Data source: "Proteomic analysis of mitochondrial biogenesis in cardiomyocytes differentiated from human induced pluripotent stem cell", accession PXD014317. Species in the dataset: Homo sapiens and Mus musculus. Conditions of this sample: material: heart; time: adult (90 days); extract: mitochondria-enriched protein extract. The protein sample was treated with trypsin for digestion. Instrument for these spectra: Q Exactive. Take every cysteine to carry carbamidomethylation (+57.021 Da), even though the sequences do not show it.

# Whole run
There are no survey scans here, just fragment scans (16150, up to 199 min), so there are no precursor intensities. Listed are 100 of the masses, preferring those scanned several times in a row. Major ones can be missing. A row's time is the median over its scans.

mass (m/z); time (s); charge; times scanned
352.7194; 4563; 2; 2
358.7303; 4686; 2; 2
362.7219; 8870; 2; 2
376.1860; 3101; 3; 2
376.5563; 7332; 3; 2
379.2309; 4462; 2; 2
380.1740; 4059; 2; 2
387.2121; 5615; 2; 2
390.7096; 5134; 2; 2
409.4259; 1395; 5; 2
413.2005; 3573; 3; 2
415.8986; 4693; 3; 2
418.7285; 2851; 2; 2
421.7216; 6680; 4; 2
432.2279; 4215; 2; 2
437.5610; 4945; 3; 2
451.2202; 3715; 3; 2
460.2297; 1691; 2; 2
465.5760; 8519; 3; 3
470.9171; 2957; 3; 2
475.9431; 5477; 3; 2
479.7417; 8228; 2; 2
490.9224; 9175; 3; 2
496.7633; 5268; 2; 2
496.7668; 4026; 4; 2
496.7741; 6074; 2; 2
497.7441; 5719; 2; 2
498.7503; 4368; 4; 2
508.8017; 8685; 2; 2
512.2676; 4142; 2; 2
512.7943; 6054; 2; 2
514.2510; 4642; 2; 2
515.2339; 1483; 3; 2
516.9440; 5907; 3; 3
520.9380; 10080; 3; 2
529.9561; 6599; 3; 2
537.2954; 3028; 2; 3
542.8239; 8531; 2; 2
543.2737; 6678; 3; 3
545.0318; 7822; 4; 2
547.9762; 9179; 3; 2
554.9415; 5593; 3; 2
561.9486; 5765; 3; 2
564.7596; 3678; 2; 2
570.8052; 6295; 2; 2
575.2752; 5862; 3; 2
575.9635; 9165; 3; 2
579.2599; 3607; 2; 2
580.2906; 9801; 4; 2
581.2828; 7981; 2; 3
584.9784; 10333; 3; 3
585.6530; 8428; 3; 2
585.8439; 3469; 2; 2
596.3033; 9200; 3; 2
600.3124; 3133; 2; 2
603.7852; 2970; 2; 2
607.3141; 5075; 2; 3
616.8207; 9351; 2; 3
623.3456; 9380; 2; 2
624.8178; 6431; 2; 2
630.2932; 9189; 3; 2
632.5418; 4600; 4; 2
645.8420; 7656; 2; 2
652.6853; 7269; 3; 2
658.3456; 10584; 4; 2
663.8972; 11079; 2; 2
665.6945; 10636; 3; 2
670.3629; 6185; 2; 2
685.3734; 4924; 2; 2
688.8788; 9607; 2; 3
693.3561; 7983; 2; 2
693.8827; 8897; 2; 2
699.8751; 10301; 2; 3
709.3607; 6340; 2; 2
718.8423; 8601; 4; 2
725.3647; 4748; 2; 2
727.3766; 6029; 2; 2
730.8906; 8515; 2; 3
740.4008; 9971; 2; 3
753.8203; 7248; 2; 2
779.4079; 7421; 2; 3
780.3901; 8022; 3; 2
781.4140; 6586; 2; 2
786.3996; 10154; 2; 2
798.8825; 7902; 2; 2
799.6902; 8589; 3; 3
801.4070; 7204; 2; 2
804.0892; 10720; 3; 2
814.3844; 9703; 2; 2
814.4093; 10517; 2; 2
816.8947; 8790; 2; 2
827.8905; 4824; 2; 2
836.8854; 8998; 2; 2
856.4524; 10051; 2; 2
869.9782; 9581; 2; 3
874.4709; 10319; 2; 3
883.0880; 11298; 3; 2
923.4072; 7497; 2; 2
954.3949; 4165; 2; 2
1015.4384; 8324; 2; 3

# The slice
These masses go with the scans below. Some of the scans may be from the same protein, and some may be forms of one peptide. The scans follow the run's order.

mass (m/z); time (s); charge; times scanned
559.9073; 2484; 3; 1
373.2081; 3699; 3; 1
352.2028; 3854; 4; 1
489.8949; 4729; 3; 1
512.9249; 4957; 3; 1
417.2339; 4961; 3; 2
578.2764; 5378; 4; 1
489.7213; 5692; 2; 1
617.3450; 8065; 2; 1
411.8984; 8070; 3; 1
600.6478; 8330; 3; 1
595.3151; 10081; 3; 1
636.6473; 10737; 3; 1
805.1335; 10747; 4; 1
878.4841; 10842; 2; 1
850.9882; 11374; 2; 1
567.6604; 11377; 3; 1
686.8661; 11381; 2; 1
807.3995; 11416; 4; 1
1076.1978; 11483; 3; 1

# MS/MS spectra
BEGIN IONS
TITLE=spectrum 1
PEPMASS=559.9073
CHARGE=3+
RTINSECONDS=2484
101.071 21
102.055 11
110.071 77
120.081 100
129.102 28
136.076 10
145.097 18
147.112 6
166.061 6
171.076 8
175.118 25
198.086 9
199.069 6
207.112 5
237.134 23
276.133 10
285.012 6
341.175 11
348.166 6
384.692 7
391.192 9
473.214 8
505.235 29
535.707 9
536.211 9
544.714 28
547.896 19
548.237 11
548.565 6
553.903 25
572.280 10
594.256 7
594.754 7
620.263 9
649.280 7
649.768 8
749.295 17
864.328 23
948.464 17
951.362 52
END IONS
Peptide candidates:
* QSFQVHSDEDNSER (secure, 99%)
Peaks accounted for:
- 101.071: a1
- 102.055: Imm-E
- 110.071: Imm-H
- 120.081: Imm-F
- 175.118: y1
- 198.086: b2-H2O
- 199.069: b2-NH3
- 237.134: internal-VH
- 276.133: internal-FQ
- 391.192: y3
- 473.214: b4-H2O
- 505.235: y4
- 535.707: y9-H2O++
- 536.211: y9-H2O++ isotope
- 544.714: y9++
- 553.903: prec-H2O+++
- 572.280: b5-H2O
- 620.263: y5
- 649.768: y11-NH3++
- 864.328: y7
- 951.362: y8

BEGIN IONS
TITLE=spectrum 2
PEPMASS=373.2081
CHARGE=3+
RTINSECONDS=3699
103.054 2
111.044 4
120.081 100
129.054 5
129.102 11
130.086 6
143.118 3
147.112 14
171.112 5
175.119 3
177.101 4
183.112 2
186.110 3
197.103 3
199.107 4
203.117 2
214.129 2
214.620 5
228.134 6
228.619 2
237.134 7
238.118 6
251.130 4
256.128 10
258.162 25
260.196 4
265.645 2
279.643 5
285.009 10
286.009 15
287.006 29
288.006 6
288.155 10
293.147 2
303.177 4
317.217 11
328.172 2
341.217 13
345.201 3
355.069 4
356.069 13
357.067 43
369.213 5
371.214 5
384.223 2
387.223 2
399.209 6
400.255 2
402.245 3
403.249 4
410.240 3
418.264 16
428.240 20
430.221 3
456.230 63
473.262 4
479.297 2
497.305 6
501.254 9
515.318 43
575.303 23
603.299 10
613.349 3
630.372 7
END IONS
Peptide candidates:
* GRGGAGFPTGLK (secure, 99%)
Peaks accounted for:
- 120.081: Imm-F
- 129.102: y1-H2O
- 130.086: y1-NH3
- 143.118: internal-GL-CO
- 147.112: y1
- 171.112: internal-GL
- 197.103: b2-NH3
- 199.107: internal-PT
- 214.129: b2
- 228.619: b6++
- 238.118: internal-PTG-H2O
- 256.128: internal-PTG
- 258.162: y5++
- 260.196: y2
- 293.147: b7-H2O++
- 317.217: y3
- 328.172: b4
- 369.213: internal-PTGL
- 371.214: a5
- 399.209: b5
- 400.255: y4-H2O
- 418.264: y4
- 456.230: b6
- 497.305: y5-H2O
- 515.318: y5
- 575.303: a7
- 603.299: b7

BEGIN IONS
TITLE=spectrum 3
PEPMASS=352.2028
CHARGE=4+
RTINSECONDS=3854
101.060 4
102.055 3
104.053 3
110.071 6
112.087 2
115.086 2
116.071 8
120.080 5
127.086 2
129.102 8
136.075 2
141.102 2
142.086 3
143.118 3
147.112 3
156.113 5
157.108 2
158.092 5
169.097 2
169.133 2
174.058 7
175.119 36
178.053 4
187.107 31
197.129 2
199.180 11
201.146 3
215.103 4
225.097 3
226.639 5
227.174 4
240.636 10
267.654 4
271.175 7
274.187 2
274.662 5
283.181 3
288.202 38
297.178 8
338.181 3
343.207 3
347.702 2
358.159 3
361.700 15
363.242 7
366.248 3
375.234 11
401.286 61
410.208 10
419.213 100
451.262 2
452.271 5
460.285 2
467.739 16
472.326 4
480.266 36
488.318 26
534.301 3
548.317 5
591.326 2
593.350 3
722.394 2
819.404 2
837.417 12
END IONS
Peptide candidates:
* RVSHIEDPALIR (secure, 99%)
Peaks accounted for:
- 102.055: Imm-E
- 110.071: Imm-H
- 112.087: Imm-R-NH3
- 120.080: b2-NH3++
- 141.102: internal-PA-CO
- 157.108: y1-H2O
- 158.092: y1-NH3
- 169.097: internal-PA
- 175.119: y1
- 187.107: internal-VS
- 199.180: internal-LI-CO
- 201.146: y3++
- 225.097: internal-SH
- 227.174: internal-LI
- 240.636: b4++
- 271.175: y2-NH3
- 288.202: y2
- 297.178: b5++
- 338.181: internal-SHI
- 343.207: b3
- 347.702: prec-H2O++++
- 358.159: internal-IED
- 361.700: b6++
- 401.286: y3
- 410.208: b7-H2O++
- 419.213: b7++
- 452.271: a4
- 467.739: b8++
- 472.326: y4
- 480.266: b4
- 593.350: b5
- 722.394: b6
- 819.404: b7-H2O
- 837.417: b7

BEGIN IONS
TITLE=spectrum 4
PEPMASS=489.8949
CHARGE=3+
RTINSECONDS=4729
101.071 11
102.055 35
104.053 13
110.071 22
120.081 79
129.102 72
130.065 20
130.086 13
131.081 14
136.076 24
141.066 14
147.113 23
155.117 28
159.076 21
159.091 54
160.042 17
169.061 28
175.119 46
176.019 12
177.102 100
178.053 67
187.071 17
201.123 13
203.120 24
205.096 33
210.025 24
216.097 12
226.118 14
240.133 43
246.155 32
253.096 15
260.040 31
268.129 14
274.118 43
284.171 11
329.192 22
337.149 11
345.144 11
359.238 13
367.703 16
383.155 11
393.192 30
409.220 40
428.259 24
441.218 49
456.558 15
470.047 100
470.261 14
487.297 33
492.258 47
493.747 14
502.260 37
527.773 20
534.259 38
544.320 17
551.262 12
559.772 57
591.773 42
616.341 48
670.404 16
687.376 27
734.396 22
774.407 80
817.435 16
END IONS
Peptide candidates:
* EGVDWM[Oxidation]NKVM[Oxidation]AR (secure, 99%)
Peaks accounted for:
- 102.055: a1
- 104.053: Imm-M
- 159.076: a2
- 159.091: Imm-W
- 169.061: b2-H2O
- 175.119: y1
- 187.071: b2
- 246.155: y2
- 268.129: b3-H2O
- 329.192: y3-CH4SO
- 367.703: y6++
- 383.155: b4-H2O
- 393.192: y3
- 409.220: y7-CH4SO++
- 428.259: y4-CH4SO
- 441.218: y7++
- 492.258: y4
- 502.260: y8-CH4SO++
- 534.259: y8++
- 559.772: y9-CH4SO++
- 591.773: y9++
- 734.396: y6
- 817.435: y7-CH4SO

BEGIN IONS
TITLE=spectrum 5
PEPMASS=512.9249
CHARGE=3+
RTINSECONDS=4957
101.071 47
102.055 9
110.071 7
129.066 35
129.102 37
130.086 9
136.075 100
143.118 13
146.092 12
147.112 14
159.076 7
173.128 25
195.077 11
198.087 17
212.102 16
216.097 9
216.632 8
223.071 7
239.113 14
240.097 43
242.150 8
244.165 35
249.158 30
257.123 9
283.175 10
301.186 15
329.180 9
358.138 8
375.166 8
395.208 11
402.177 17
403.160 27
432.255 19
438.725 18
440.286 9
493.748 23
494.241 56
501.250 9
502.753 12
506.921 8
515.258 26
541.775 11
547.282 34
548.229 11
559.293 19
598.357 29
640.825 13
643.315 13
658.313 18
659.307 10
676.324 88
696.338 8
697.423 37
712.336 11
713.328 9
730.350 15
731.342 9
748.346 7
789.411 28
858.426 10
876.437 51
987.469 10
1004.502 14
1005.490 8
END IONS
Peptide candidates:
* QQYLQSIEDREK (secure, 99%)
Peaks accounted for:
- 101.071: a1
- 102.055: Imm-E
- 129.102: y1-H2O
- 130.086: y1-NH3
- 136.075: Imm-Y
- 147.112: y1
- 198.087: internal-QS-H2O
- 216.097: internal-QS
- 216.632: y3++
- 239.113: b2-H2O
- 240.097: b2-NH3
- 242.150: internal-LQ
- 257.123: b2
- 329.180: internal-LQS
- 395.208: y6++
- 402.177: b3-H2O
- 403.160: b3-NH3
- 432.255: y3
- 438.725: y7++
- 493.748: y8-H2O++
- 494.241: y8-NH3++
- 502.753: y8++
- 506.921: prec-H2O+++
- 515.258: b4-H2O
- 547.282: y4
- 559.293: y9++
- 640.825: y10++
- 643.315: b5-H2O
- 658.313: y5-H2O
- 676.324: y5
- 696.338: y11-NH3++
- 730.350: b6-H2O
- 789.411: y6
- 858.426: y7-H2O
- 876.437: y7
- 987.469: y8-NH3
- 1004.502: y8

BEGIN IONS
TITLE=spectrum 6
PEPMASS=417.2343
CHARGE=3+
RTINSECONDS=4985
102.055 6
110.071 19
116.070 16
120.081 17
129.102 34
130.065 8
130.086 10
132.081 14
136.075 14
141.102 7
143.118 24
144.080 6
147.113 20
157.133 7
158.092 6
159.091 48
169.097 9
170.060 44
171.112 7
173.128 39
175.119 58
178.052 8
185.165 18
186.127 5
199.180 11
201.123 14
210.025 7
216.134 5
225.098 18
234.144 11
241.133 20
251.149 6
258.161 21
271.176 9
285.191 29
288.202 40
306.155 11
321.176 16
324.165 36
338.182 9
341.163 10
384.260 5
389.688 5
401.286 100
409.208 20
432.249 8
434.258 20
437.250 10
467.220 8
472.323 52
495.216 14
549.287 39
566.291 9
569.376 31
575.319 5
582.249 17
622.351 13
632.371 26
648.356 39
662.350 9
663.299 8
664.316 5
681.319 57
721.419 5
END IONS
Compared with scan 3, the neutral mass is about 156.10 Da lighter. The peaks in common include scan 3's y1, y2, y3 and y4. Shifted by that mass, divided by the ion's charge: that scan's b4 to 324.165 (b3 here), b5 to 437.250 (b4 here), b6 to 566.291 (b5 here), b7 to 681.319 (b6 here), b7++ to 341.163 (b6++ here).
Peptide candidates:
* VSHIEDPALIR (secure, 99%)
Peaks accounted for:
- 102.055: Imm-E
- 110.071: Imm-H
- 158.092: y1-NH3
- 169.097: b2-H2O
- 175.119: y1
- 225.098: internal-SH
- 251.149: internal-HI
- 271.176: y2-NH3
- 285.191: y5++
- 288.202: y2
- 306.155: b3-H2O
- 324.165: b3
- 338.182: internal-SHI
- 341.163: b6++
- 384.260: y3-NH3
- 389.688: b7++
- 401.286: y3
- 437.250: b4
- 467.220: internal-SHIE
- 472.323: y4
- 495.216: internal-HIED
- 566.291: b5
- 569.376: y5
- 681.319: b6

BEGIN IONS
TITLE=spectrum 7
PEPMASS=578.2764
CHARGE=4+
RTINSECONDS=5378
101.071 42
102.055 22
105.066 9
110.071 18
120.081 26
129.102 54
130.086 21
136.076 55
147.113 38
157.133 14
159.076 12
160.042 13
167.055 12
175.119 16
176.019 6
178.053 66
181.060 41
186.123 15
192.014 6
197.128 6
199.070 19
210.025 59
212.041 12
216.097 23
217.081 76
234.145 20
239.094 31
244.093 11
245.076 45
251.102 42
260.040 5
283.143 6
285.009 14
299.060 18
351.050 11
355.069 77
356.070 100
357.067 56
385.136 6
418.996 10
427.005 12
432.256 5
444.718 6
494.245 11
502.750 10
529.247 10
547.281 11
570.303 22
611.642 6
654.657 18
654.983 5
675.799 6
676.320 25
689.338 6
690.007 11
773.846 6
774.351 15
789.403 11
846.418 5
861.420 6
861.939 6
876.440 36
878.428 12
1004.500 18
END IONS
Against scan 5, this peptide measures about 773.32 Da heavier. Shared peaks include scan 5's y1, y3, y4, y5, y6, y7, y8 and y8++.
Peptide candidates:
* DESQEGKQQYLQSIEDREK (probable, 90%)
Peaks accounted for:
- 101.071: Imm-Q
- 102.055: Imm-E
- 129.102: y1-H2O
- 130.086: y1-NH3
- 136.076: Imm-Y
- 147.113: y1
- 217.081: a2
- 245.076: b2
- 432.256: y3
- 494.245: y8-NH3++
- 502.750: y8++
- 547.281: y4
- 676.320: y5
- 689.338: y17+++
- 789.403: y6
- 876.440: y7
- 1004.500: y8

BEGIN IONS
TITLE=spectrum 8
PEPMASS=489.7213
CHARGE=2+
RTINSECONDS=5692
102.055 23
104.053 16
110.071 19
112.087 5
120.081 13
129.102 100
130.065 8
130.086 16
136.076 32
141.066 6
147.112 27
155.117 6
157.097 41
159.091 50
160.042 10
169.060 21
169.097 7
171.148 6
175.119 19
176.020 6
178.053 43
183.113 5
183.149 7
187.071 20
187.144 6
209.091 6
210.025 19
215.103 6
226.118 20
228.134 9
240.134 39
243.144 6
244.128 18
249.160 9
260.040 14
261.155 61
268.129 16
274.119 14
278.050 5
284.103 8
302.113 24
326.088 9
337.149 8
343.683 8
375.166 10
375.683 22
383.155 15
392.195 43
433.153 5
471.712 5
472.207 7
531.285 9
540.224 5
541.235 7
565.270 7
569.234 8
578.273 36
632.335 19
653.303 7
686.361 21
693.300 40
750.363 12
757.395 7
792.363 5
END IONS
Peptide candidates:
* EGVDWMNK (secure, 99%)
Peaks accounted for:
- 102.055: a1
- 104.053: Imm-M
- 129.102: y1-H2O
- 130.086: y1-NH3
- 147.112: y1
- 159.091: Imm-W
- 169.060: b2-H2O
- 187.071: b2
- 243.144: y2-H2O
- 244.128: y2-NH3
- 261.155: y2
- 268.129: b3-H2O
- 375.166: y3-NH3
- 383.155: b4-H2O
- 392.195: y3
- 433.153: internal-DWM
- 569.234: b5-H2O
- 578.273: y4
- 693.300: y5
- 792.363: y6

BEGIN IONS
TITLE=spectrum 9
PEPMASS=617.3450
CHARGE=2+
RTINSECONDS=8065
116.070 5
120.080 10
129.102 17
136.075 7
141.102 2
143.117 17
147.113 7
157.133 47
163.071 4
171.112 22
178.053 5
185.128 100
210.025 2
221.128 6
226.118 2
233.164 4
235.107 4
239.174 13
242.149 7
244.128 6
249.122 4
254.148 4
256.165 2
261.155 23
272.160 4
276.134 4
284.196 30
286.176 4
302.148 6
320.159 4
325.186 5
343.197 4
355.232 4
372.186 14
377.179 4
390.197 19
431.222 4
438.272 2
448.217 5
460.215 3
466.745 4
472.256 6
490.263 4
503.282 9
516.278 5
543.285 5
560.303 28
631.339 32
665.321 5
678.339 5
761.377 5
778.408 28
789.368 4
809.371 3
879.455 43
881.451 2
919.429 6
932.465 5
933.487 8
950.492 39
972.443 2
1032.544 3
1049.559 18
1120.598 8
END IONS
Peptide candidates:
* LAVATFAGIENK (secure, 99%)
Peaks accounted for:
- 120.080: Imm-F
- 129.102: y1-H2O
- 143.117: internal-AV-CO
- 147.113: y1
- 157.133: a2
- 171.112: internal-AV
- 185.128: b2
- 221.128: internal-TF-CO
- 242.149: internal-AVA
- 244.128: y2-NH3
- 249.122: internal-TF
- 254.148: internal-VAT-H2O
- 261.155: y2
- 272.160: internal-VAT
- 276.134: internal-FAG
- 284.196: b3
- 302.148: internal-ATF-H2O
- 320.159: internal-ATF
- 343.197: internal-AVAT
- 355.232: b4
- 372.186: y3-H2O
- 377.179: internal-TFAG
- 390.197: y3
- 431.222: y8-H2O++
- 438.272: b5-H2O
- 466.745: y9-H2O++
- 503.282: y4
- 516.278: y10-H2O++
- 560.303: y5
- 631.339: y6
- 761.377: y7-NH3
- 778.408: y7
- 879.455: y8
- 950.492: y9
- 1049.559: y10
- 1120.598: y11

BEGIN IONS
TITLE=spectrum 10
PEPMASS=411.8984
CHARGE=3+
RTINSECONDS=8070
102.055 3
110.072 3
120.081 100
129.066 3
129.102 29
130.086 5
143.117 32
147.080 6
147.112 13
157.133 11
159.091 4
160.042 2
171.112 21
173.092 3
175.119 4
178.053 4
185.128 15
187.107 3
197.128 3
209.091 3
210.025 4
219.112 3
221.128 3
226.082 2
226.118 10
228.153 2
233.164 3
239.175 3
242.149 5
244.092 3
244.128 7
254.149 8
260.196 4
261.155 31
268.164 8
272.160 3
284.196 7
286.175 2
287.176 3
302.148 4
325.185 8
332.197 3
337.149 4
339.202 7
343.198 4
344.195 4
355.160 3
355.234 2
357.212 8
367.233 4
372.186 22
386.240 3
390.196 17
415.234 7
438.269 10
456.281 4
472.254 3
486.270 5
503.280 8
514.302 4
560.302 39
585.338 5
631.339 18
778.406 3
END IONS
Same neutral mass as scan 9, at another charge and at about the same time. Shared peaks include that scan's b4, y1, y2, y3, y4, y5, y6 and y7.
Peptide candidates:
* LAVATFAGIENK (secure, 99%)
Peaks accounted for:
- 102.055: Imm-E
- 120.081: Imm-F
- 129.066: internal-AG
- 129.102: y1-H2O
- 130.086: y1-NH3
- 143.117: internal-AV-CO
- 147.112: y1
- 157.133: a2
- 171.112: internal-AV
- 173.092: internal-AT
- 185.128: b2
- 219.112: internal-FA
- 226.082: internal-EN-H2O
- 242.149: internal-AVA
- 244.092: internal-EN
- 244.128: y2-NH3
- 254.149: internal-VAT-H2O
- 261.155: y2
- 272.160: internal-VAT
- 284.196: b3
- 343.198: internal-AVAT
- 355.234: b4
- 372.186: y3-H2O
- 390.196: y3
- 438.269: b5-H2O
- 456.281: b5
- 503.280: y4
- 560.302: y5
- 585.338: b6-H2O
- 631.339: y6
- 778.406: y7

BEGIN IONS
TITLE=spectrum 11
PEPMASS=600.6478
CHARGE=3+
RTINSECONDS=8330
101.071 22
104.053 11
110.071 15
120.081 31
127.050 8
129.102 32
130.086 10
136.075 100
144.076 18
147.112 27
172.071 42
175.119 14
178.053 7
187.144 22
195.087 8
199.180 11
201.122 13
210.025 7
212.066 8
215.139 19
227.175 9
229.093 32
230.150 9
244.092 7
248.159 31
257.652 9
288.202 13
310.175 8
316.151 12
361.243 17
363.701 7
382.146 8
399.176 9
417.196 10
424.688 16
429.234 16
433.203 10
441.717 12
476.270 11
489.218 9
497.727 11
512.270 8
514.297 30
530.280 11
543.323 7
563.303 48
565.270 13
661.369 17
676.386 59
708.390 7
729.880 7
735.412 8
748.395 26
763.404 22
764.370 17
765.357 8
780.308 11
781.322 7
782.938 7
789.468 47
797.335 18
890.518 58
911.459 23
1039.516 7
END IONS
Peptide candidates:
* NGGLGHM[Oxidation]NITLLSDITK (secure, 99%)
Peaks accounted for:
- 104.053: Imm-M
- 110.071: Imm-H
- 129.102: y1-H2O
- 130.086: y1-NH3
- 144.076: a2
- 147.112: y1
- 172.071: b2
- 187.144: internal-IT-CO
- 195.087: internal-GH
- 199.180: internal-LL-CO
- 201.122: internal-LS
- 212.066: b3-NH3
- 215.139: internal-IT
- 227.175: internal-LL
- 229.093: b3
- 230.150: y2-H2O
- 248.159: y2
- 316.151: internal-LSD
- 361.243: y3
- 417.196: internal-SDIT
- 429.234: internal-LLSD
- 476.270: y4
- 497.727: b10-NH3++
- 563.303: y5
- 676.386: y6
- 729.880: y13++
- 780.308: b8-NH3
- 789.468: y7
- 797.335: b8
- 890.518: y8
Probable second peptide in the scan: RTLATGYQYSFPELR, charge 3, m/z 601.31; its peaks: y1 175.119, y2 288.202, y4 514.297, b5 543.323, y5 661.369, y6 748.395, b7 763.404, y7 911.459, y8 1039.516

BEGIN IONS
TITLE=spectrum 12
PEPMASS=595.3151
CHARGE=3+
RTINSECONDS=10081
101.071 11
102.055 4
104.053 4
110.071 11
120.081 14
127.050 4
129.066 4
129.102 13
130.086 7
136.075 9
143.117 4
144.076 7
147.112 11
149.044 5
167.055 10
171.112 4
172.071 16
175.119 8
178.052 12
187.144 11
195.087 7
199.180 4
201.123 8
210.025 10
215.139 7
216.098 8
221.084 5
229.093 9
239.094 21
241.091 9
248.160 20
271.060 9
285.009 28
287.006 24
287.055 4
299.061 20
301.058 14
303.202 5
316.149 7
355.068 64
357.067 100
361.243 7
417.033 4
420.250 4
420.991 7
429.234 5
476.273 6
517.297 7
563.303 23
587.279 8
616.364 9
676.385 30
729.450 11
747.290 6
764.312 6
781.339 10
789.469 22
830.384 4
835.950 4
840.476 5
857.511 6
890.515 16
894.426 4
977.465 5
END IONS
Against scan 11, the neutral mass is about 16.00 Da lighter. Recurring here: scan 11's y1, y2, y3, y4, y5, y6, y7 and y8. Moved by the same mass: scan 11's b8 to 781.339.
Peptide candidates:
* NGGLGHMNITLLSDITK (secure, 99%)
Peaks accounted for:
- 104.053: Imm-M
- 110.071: Imm-H
- 129.102: y1-H2O
- 130.086: y1-NH3
- 144.076: a2
- 147.112: y1
- 172.071: b2
- 229.093: b3
- 248.160: y2
- 316.149: internal-LSD
- 361.243: y3
- 429.234: internal-LLSD
- 476.273: y4
- 563.303: y5
- 676.385: y6
- 764.312: b8-NH3
- 781.339: b8
- 789.469: y7
- 890.515: y8
- 894.426: b9
- 977.465: b10-H2O

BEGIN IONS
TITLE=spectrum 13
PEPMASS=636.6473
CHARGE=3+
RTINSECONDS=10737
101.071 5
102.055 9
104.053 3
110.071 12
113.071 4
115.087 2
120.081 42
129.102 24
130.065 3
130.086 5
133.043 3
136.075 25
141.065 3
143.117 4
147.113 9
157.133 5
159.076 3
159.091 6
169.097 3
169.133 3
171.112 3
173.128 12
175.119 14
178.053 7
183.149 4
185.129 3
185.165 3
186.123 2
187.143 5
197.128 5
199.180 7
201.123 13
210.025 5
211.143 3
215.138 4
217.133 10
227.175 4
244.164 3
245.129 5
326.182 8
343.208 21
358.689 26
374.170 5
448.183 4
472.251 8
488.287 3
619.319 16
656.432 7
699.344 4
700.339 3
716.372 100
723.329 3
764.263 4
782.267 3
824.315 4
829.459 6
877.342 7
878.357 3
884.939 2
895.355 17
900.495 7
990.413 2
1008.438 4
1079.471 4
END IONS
Peptide candidates:
* LSYCGGGEALAIPFEPAR (secure, 99%)
Peaks accounted for:
- 102.055: Imm-E
- 120.081: Imm-F
- 133.043: Imm-C(cam)
- 136.075: Imm-Y
- 157.133: internal-AL-CO
- 169.097: internal-PA
- 173.128: a2
- 175.119: y1
- 183.149: internal-IP-CO
- 185.129: internal-AL
- 201.123: b2
- 211.143: internal-IP
- 217.133: internal-PF-CO
- 245.129: internal-PF
- 326.182: y3-NH3
- 343.208: y3
- 358.689: y6++
- 374.170: internal-PFE
- 472.251: y4
- 619.319: y5
- 699.344: y6-NH3
- 716.372: y6
- 824.315: b8
- 829.459: y7
- 877.342: b9-H2O
- 895.355: b9
- 900.495: y8
- 1008.438: b10
- 1079.471: b11

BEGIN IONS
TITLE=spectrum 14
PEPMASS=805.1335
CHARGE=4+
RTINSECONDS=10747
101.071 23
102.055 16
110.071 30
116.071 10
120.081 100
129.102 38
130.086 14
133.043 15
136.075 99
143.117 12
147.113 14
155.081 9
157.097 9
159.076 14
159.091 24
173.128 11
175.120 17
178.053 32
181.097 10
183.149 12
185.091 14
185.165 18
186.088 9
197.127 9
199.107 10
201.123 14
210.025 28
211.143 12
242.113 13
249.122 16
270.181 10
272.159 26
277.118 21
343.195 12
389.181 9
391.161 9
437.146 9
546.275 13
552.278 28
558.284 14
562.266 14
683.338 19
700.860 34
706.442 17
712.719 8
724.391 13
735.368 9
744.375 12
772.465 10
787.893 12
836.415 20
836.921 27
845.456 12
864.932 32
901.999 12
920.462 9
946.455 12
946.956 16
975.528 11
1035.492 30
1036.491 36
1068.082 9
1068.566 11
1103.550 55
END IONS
Peptide candidates:
* SALAFELSACFEYGPSSPTVPSHVHWQGR (probable, 90%)
Peaks accounted for:
- 101.071: Imm-Q
- 102.055: Imm-E
- 110.071: Imm-H
- 120.081: Imm-F
- 133.043: Imm-C(cam)
- 136.075: Imm-Y
- 155.081: internal-GP
- 157.097: internal-PS-CO
- 159.076: b2
- 159.091: Imm-W
- 173.128: internal-LS-CO
- 175.120: y1
- 181.097: internal-PT-H2O
- 185.091: internal-PS
- 186.088: internal-QG
- 197.127: internal-VP
- 199.107: internal-PT
- 201.123: internal-LS
- 242.113: internal-GPS
- 249.122: internal-FE-CO
- 272.159: b3
- 277.118: internal-FE
- 343.195: b4
- 437.146: internal-CFE
- 546.275: y4
- 552.278: y9++
- 683.338: y5
- 700.860: y12++
- 735.368: y13-H2O++
- 744.375: y13++
- 787.893: y14++
- 836.415: y15++
- 836.921: y15++ isotope
- 864.932: y16++
- 946.455: y17++
- 946.956: y17++ isotope
- 1103.550: y9

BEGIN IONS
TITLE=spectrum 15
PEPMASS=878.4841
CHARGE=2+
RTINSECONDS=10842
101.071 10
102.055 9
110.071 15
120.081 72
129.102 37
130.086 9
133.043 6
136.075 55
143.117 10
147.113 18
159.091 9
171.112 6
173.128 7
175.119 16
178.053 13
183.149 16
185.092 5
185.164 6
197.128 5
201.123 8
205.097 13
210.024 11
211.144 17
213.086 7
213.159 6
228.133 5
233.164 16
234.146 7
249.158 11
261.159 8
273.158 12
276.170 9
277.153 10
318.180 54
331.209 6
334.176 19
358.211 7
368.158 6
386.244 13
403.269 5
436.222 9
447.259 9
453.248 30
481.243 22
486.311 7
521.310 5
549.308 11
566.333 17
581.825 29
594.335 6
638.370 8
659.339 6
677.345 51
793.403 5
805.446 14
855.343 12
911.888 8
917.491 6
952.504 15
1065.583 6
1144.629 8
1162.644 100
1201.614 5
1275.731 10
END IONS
Peptide candidates:
* FGLYLPLFKPSASTSK (secure, 99%)
Peaks accounted for:
- 120.081: Imm-F
- 129.102: y1-H2O
- 130.086: y1-NH3
- 136.075: Imm-Y
- 143.117: internal-GL-CO
- 147.113: y1
- 171.112: internal-GL
- 183.149: internal-LP-CO
- 185.092: internal-PS
- 205.097: b2
- 211.144: internal-LP
- 233.164: internal-LF-CO
- 234.146: y2
- 249.158: internal-LY-CO
- 261.159: internal-LF
- 276.170: internal-FK
- 277.153: internal-LY
- 318.180: b3
- 334.176: internal-GLY
- 358.211: internal-PLF
- 447.259: internal-GLYL
- 453.248: a4
- 481.243: b4
- 566.333: a5
- 581.825: y11++
- 594.335: b5
- 638.370: y12++
- 659.339: y7-H2O
- 677.345: y7
- 805.446: y8
- 952.504: y9
- 1065.583: y10
- 1144.629: y11-H2O
- 1162.644: y11
- 1275.731: y12

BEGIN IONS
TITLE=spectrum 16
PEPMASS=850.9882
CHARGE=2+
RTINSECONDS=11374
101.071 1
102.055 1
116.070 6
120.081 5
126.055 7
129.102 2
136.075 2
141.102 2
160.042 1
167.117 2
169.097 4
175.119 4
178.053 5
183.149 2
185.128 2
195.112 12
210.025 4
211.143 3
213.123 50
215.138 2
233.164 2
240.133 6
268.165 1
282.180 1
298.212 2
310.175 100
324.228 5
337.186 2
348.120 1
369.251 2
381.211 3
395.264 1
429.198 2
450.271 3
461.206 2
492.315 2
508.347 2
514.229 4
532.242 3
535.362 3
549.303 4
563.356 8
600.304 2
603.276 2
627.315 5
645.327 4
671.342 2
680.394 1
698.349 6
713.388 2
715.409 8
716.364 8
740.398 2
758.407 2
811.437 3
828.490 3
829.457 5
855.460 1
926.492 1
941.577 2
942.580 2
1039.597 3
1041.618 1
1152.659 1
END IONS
Peptide candidates:
* IALTMDLAPLLPAAPPP (secure, 99%)
Peaks accounted for:
- 116.070: y1
- 141.102: internal-AP-CO
- 167.117: b2-H2O
- 169.097: internal-AP
- 183.149: internal-PL-CO
- 185.128: b2
- 195.112: y2-H2O
- 211.143: internal-PL
- 213.123: y2
- 215.138: internal-LT
- 240.133: internal-PAA
- 282.180: internal-LAP
- 298.212: b3
- 310.175: y3
- 324.228: internal-PLL
- 337.186: internal-PAAP
- 348.120: internal-TMD
- 381.211: y4
- 395.264: internal-LAPL
- 461.206: internal-LTMD
- 492.315: internal-PLLPA
- 549.303: y6
- 563.356: internal-PLLPAA
- 627.315: b6-H2O
- 645.327: b6
- 740.398: b7-H2O
- 758.407: b7
- 811.437: b8-H2O
- 829.457: b8
- 926.492: b9
- 1039.597: b10
- 1152.659: b11

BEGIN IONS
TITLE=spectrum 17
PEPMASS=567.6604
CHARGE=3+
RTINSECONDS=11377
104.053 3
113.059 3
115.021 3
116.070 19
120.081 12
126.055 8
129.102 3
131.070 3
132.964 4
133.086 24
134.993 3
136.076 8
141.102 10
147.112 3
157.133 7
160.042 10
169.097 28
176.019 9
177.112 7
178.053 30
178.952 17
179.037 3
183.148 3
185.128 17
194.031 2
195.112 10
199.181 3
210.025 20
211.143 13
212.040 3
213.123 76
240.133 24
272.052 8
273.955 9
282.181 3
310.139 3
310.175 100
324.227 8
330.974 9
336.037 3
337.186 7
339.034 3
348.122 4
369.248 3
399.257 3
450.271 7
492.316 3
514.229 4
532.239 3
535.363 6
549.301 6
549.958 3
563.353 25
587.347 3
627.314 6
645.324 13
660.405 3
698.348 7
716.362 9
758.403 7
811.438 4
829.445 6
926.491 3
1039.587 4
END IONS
The same neutral mass as scan 16, in a different charge state and at about the same time. The peaks in common include that scan's b7, b8, b9, b10, y1, y2, y3 and y6.
Peptide candidates:
* IALTMDLAPLLPAAPPP (secure, 99%)
Peaks accounted for:
- 104.053: Imm-M
- 116.070: y1
- 141.102: internal-AP-CO
- 157.133: a2
- 169.097: internal-AP
- 183.148: internal-PL-CO
- 185.128: b2
- 195.112: y2-H2O
- 211.143: internal-PL
- 213.123: y2
- 240.133: internal-PAA
- 282.181: internal-LAP
- 310.175: y3
- 324.227: internal-PLL
- 337.186: internal-PAAP
- 348.122: internal-TMD
- 399.257: b4
- 492.316: internal-PLLPA
- 549.301: y6
- 563.353: internal-PLLPAA
- 627.314: b6-H2O
- 645.324: b6
- 758.403: b7
- 811.438: b8-H2O
- 829.445: b8
- 926.491: b9
- 1039.587: b10

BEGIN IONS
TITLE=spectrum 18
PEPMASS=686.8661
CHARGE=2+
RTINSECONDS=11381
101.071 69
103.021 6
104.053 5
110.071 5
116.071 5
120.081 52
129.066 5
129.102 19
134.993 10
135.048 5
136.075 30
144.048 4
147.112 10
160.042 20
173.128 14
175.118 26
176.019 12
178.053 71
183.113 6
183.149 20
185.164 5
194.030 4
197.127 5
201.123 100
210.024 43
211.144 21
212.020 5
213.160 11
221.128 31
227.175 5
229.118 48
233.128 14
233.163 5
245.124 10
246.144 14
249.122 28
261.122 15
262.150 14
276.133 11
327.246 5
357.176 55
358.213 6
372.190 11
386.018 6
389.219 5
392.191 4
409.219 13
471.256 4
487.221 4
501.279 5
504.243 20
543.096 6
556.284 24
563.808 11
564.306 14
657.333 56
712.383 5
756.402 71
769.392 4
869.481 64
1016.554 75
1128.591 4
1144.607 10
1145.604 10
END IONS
Peptide candidates:
* DLQFLVTFFSR (secure, 99%)
Peaks accounted for:
- 101.071: Imm-Q
- 120.081: Imm-F
- 175.118: y1
- 185.164: internal-LV-CO
- 201.123: a2
- 213.160: internal-LV
- 221.128: internal-TF-CO
- 229.118: b2
- 245.124: y2-NH3
- 249.122: internal-TF
- 262.150: y2
- 276.133: internal-QF
- 357.176: b3
- 389.219: internal-LQF
- 392.191: y3-NH3
- 409.219: y3
- 487.221: b4-NH3
- 504.243: b4
- 556.284: y4
- 563.808: y9-H2O++
- 564.306: y9-H2O++ isotope
- 657.333: y5
- 756.402: y6
- 869.481: y7
- 1016.554: y8
- 1144.607: y9
- 1145.604: y9 isotope

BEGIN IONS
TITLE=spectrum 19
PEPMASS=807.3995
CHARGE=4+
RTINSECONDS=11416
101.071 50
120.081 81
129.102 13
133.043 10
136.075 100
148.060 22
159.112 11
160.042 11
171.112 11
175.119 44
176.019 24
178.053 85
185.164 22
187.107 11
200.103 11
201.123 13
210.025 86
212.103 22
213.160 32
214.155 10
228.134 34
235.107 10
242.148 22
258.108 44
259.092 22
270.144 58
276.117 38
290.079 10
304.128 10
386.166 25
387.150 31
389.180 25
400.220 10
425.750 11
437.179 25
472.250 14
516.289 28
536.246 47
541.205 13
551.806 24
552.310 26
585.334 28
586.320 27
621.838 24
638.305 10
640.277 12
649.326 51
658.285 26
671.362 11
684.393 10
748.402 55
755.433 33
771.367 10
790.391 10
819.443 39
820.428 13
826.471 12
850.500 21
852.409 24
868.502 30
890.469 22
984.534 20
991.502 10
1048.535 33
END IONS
Peptide candidates:
* SVCETVLMDFDALVQAQTGLGTAAVIVM[Oxidation]DR (probable, 90%)
Peaks accounted for:
- 101.071: Imm-Q
- 120.081: Imm-F
- 133.043: Imm-C(cam)
- 159.112: a2
- 175.119: y1
- 187.107: b2
- 228.134: internal-GLG
- 242.148: internal-AAV
- 400.220: internal-QTGL
- 437.179: y3
- 472.250: y4-CH4SO
- 536.246: y4
- 585.334: y5-CH4SO
- 649.326: y5
- 658.285: b6-H2O
- 748.402: y6
- 755.433: y7-CH4SO
- 771.367: b7-H2O
- 819.443: y7
- 826.471: y8-CH4SO
- 890.469: y8
- 991.502: y9
- 1048.535: y10

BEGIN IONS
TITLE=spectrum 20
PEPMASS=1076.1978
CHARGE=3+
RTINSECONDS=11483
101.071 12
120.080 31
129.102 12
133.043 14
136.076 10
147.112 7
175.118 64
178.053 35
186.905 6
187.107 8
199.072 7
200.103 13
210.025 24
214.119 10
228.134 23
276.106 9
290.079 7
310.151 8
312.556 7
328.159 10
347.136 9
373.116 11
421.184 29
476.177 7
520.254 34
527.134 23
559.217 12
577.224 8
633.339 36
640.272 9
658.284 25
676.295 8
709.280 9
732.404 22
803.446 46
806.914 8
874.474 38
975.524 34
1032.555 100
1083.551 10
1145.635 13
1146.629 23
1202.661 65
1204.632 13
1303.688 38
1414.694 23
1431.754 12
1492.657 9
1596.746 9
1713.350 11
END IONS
Peptide candidates:
* SVCETVLM[Oxidation]DFDALVQAQTGLGTAAVIVMDR (secure, 99%)
Peaks accounted for:
- 101.071: Imm-Q
- 120.080: Imm-F
- 133.043: Imm-C(cam)
- 175.118: y1
- 187.107: b2
- 200.103: internal-QA
- 228.134: internal-VQ
- 290.079: internal-CE
- 328.159: internal-QAQ
- 347.136: b3
- 421.184: y3
- 476.177: b4
- 520.254: y4
- 559.217: b5-H2O
- 577.224: b5
- 633.339: y5
- 658.284: b6-H2O
- 676.295: b6
- 732.404: y6
- 803.446: y7
- 806.914: y16-H2O++
- 874.474: y8
- 975.524: y9
- 1032.555: y10
- 1145.635: y11
- 1202.661: y12
- 1303.688: y13
- 1431.754: y14
- 1596.746: b14

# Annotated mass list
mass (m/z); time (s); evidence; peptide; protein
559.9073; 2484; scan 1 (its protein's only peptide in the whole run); QSFQVHSDEDNSER; Lyrm9 (rests on one peptide)
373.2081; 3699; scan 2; GRGGAGFPTGLK; Ndufv1
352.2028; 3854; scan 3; RVSHIEDPALIR; Ndufb4
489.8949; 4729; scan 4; EGVDWM[Oxidation]NKVM[Oxidation]AR; Ndufv1
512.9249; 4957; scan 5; QQYLQSIEDREK; Sdhb
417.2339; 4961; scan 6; VSHIEDPALIR; Ndufb4
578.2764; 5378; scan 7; DESQEGKQQYLQSIEDREK; Sdhb
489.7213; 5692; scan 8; EGVDWMNK; Ndufv1
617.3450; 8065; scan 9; LAVATFAGIENK; Slc25a13
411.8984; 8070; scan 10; LAVATFAGIENK; Slc25a13
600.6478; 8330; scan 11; NGGLGHM[Oxidation]NITLLSDITK; Prdx3
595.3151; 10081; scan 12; NGGLGHMNITLLSDITK; Prdx3
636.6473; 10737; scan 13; LSYCGGGEALAIPFEPAR; UPF0598 protein C8orf82 homolog (Q8VE95)
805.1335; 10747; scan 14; SALAFELSACFEYGPSSPTVPSHVHWQGR; UPF0598 protein C8orf82 homolog (Q8VE95)
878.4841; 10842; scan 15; FGLYLPLFKPSASTSK; Slc25a13
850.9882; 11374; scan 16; IALTMDLAPLLPAAPPP; UPF0598 protein C8orf82 homolog (Q8VE95)
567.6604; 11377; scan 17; IALTMDLAPLLPAAPPP; UPF0598 protein C8orf82 homolog (Q8VE95)
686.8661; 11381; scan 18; DLQFLVTFFSR; UPF0598 protein C8orf82 homolog (Q8VE95)
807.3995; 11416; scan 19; SVCETVLMDFDALVQAQTGLGTAAVIVM[Oxidation]DR; Ndufv1
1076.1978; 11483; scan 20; SVCETVLM[Oxidation]DFDALVQAQTGLGTAAVIVMDR; Ndufv1

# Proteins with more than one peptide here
- Scans 2, 4, 8, 19 and 20: 4 peptides of NADH dehydrogenase [ubiquinone] flavoprotein 1, mitochondrial (Ndufv1, Q91YT0). These scans cover residues 87-98, 330-359 and 387-398 of its 464 residues.
- Scans 3 and 6: 2 peptides of NADH dehydrogenase [ubiquinone] 1 beta subcomplex subunit 4 (Ndufb4, Q9CQC7). These scans cover residues 56-67 of its 129 residues.
- Scans 5 and 7: 2 peptides of Succinate dehydrogenase [ubiquinone] iron-sulfur subunit, mitochondrial (Sdhb, Q9CQA3). These scans cover residues 163-181 of its 282 residues.
- Scans 9, 10 and 15: 2 peptides of Electrogenic aspartate/glutamate antiporter SLC25A13, mitochondrial (Slc25a13, Q9QXX4). These scans cover residues 643-670 of its 676 residues.
- Scans 13, 14, 16, 17 and 18: 4 peptides of UPF0598 protein C8orf82 homolog (Q8VE95). These scans cover residues 71-81, 129-146, 172-200 and 202-218 of its 218 residues.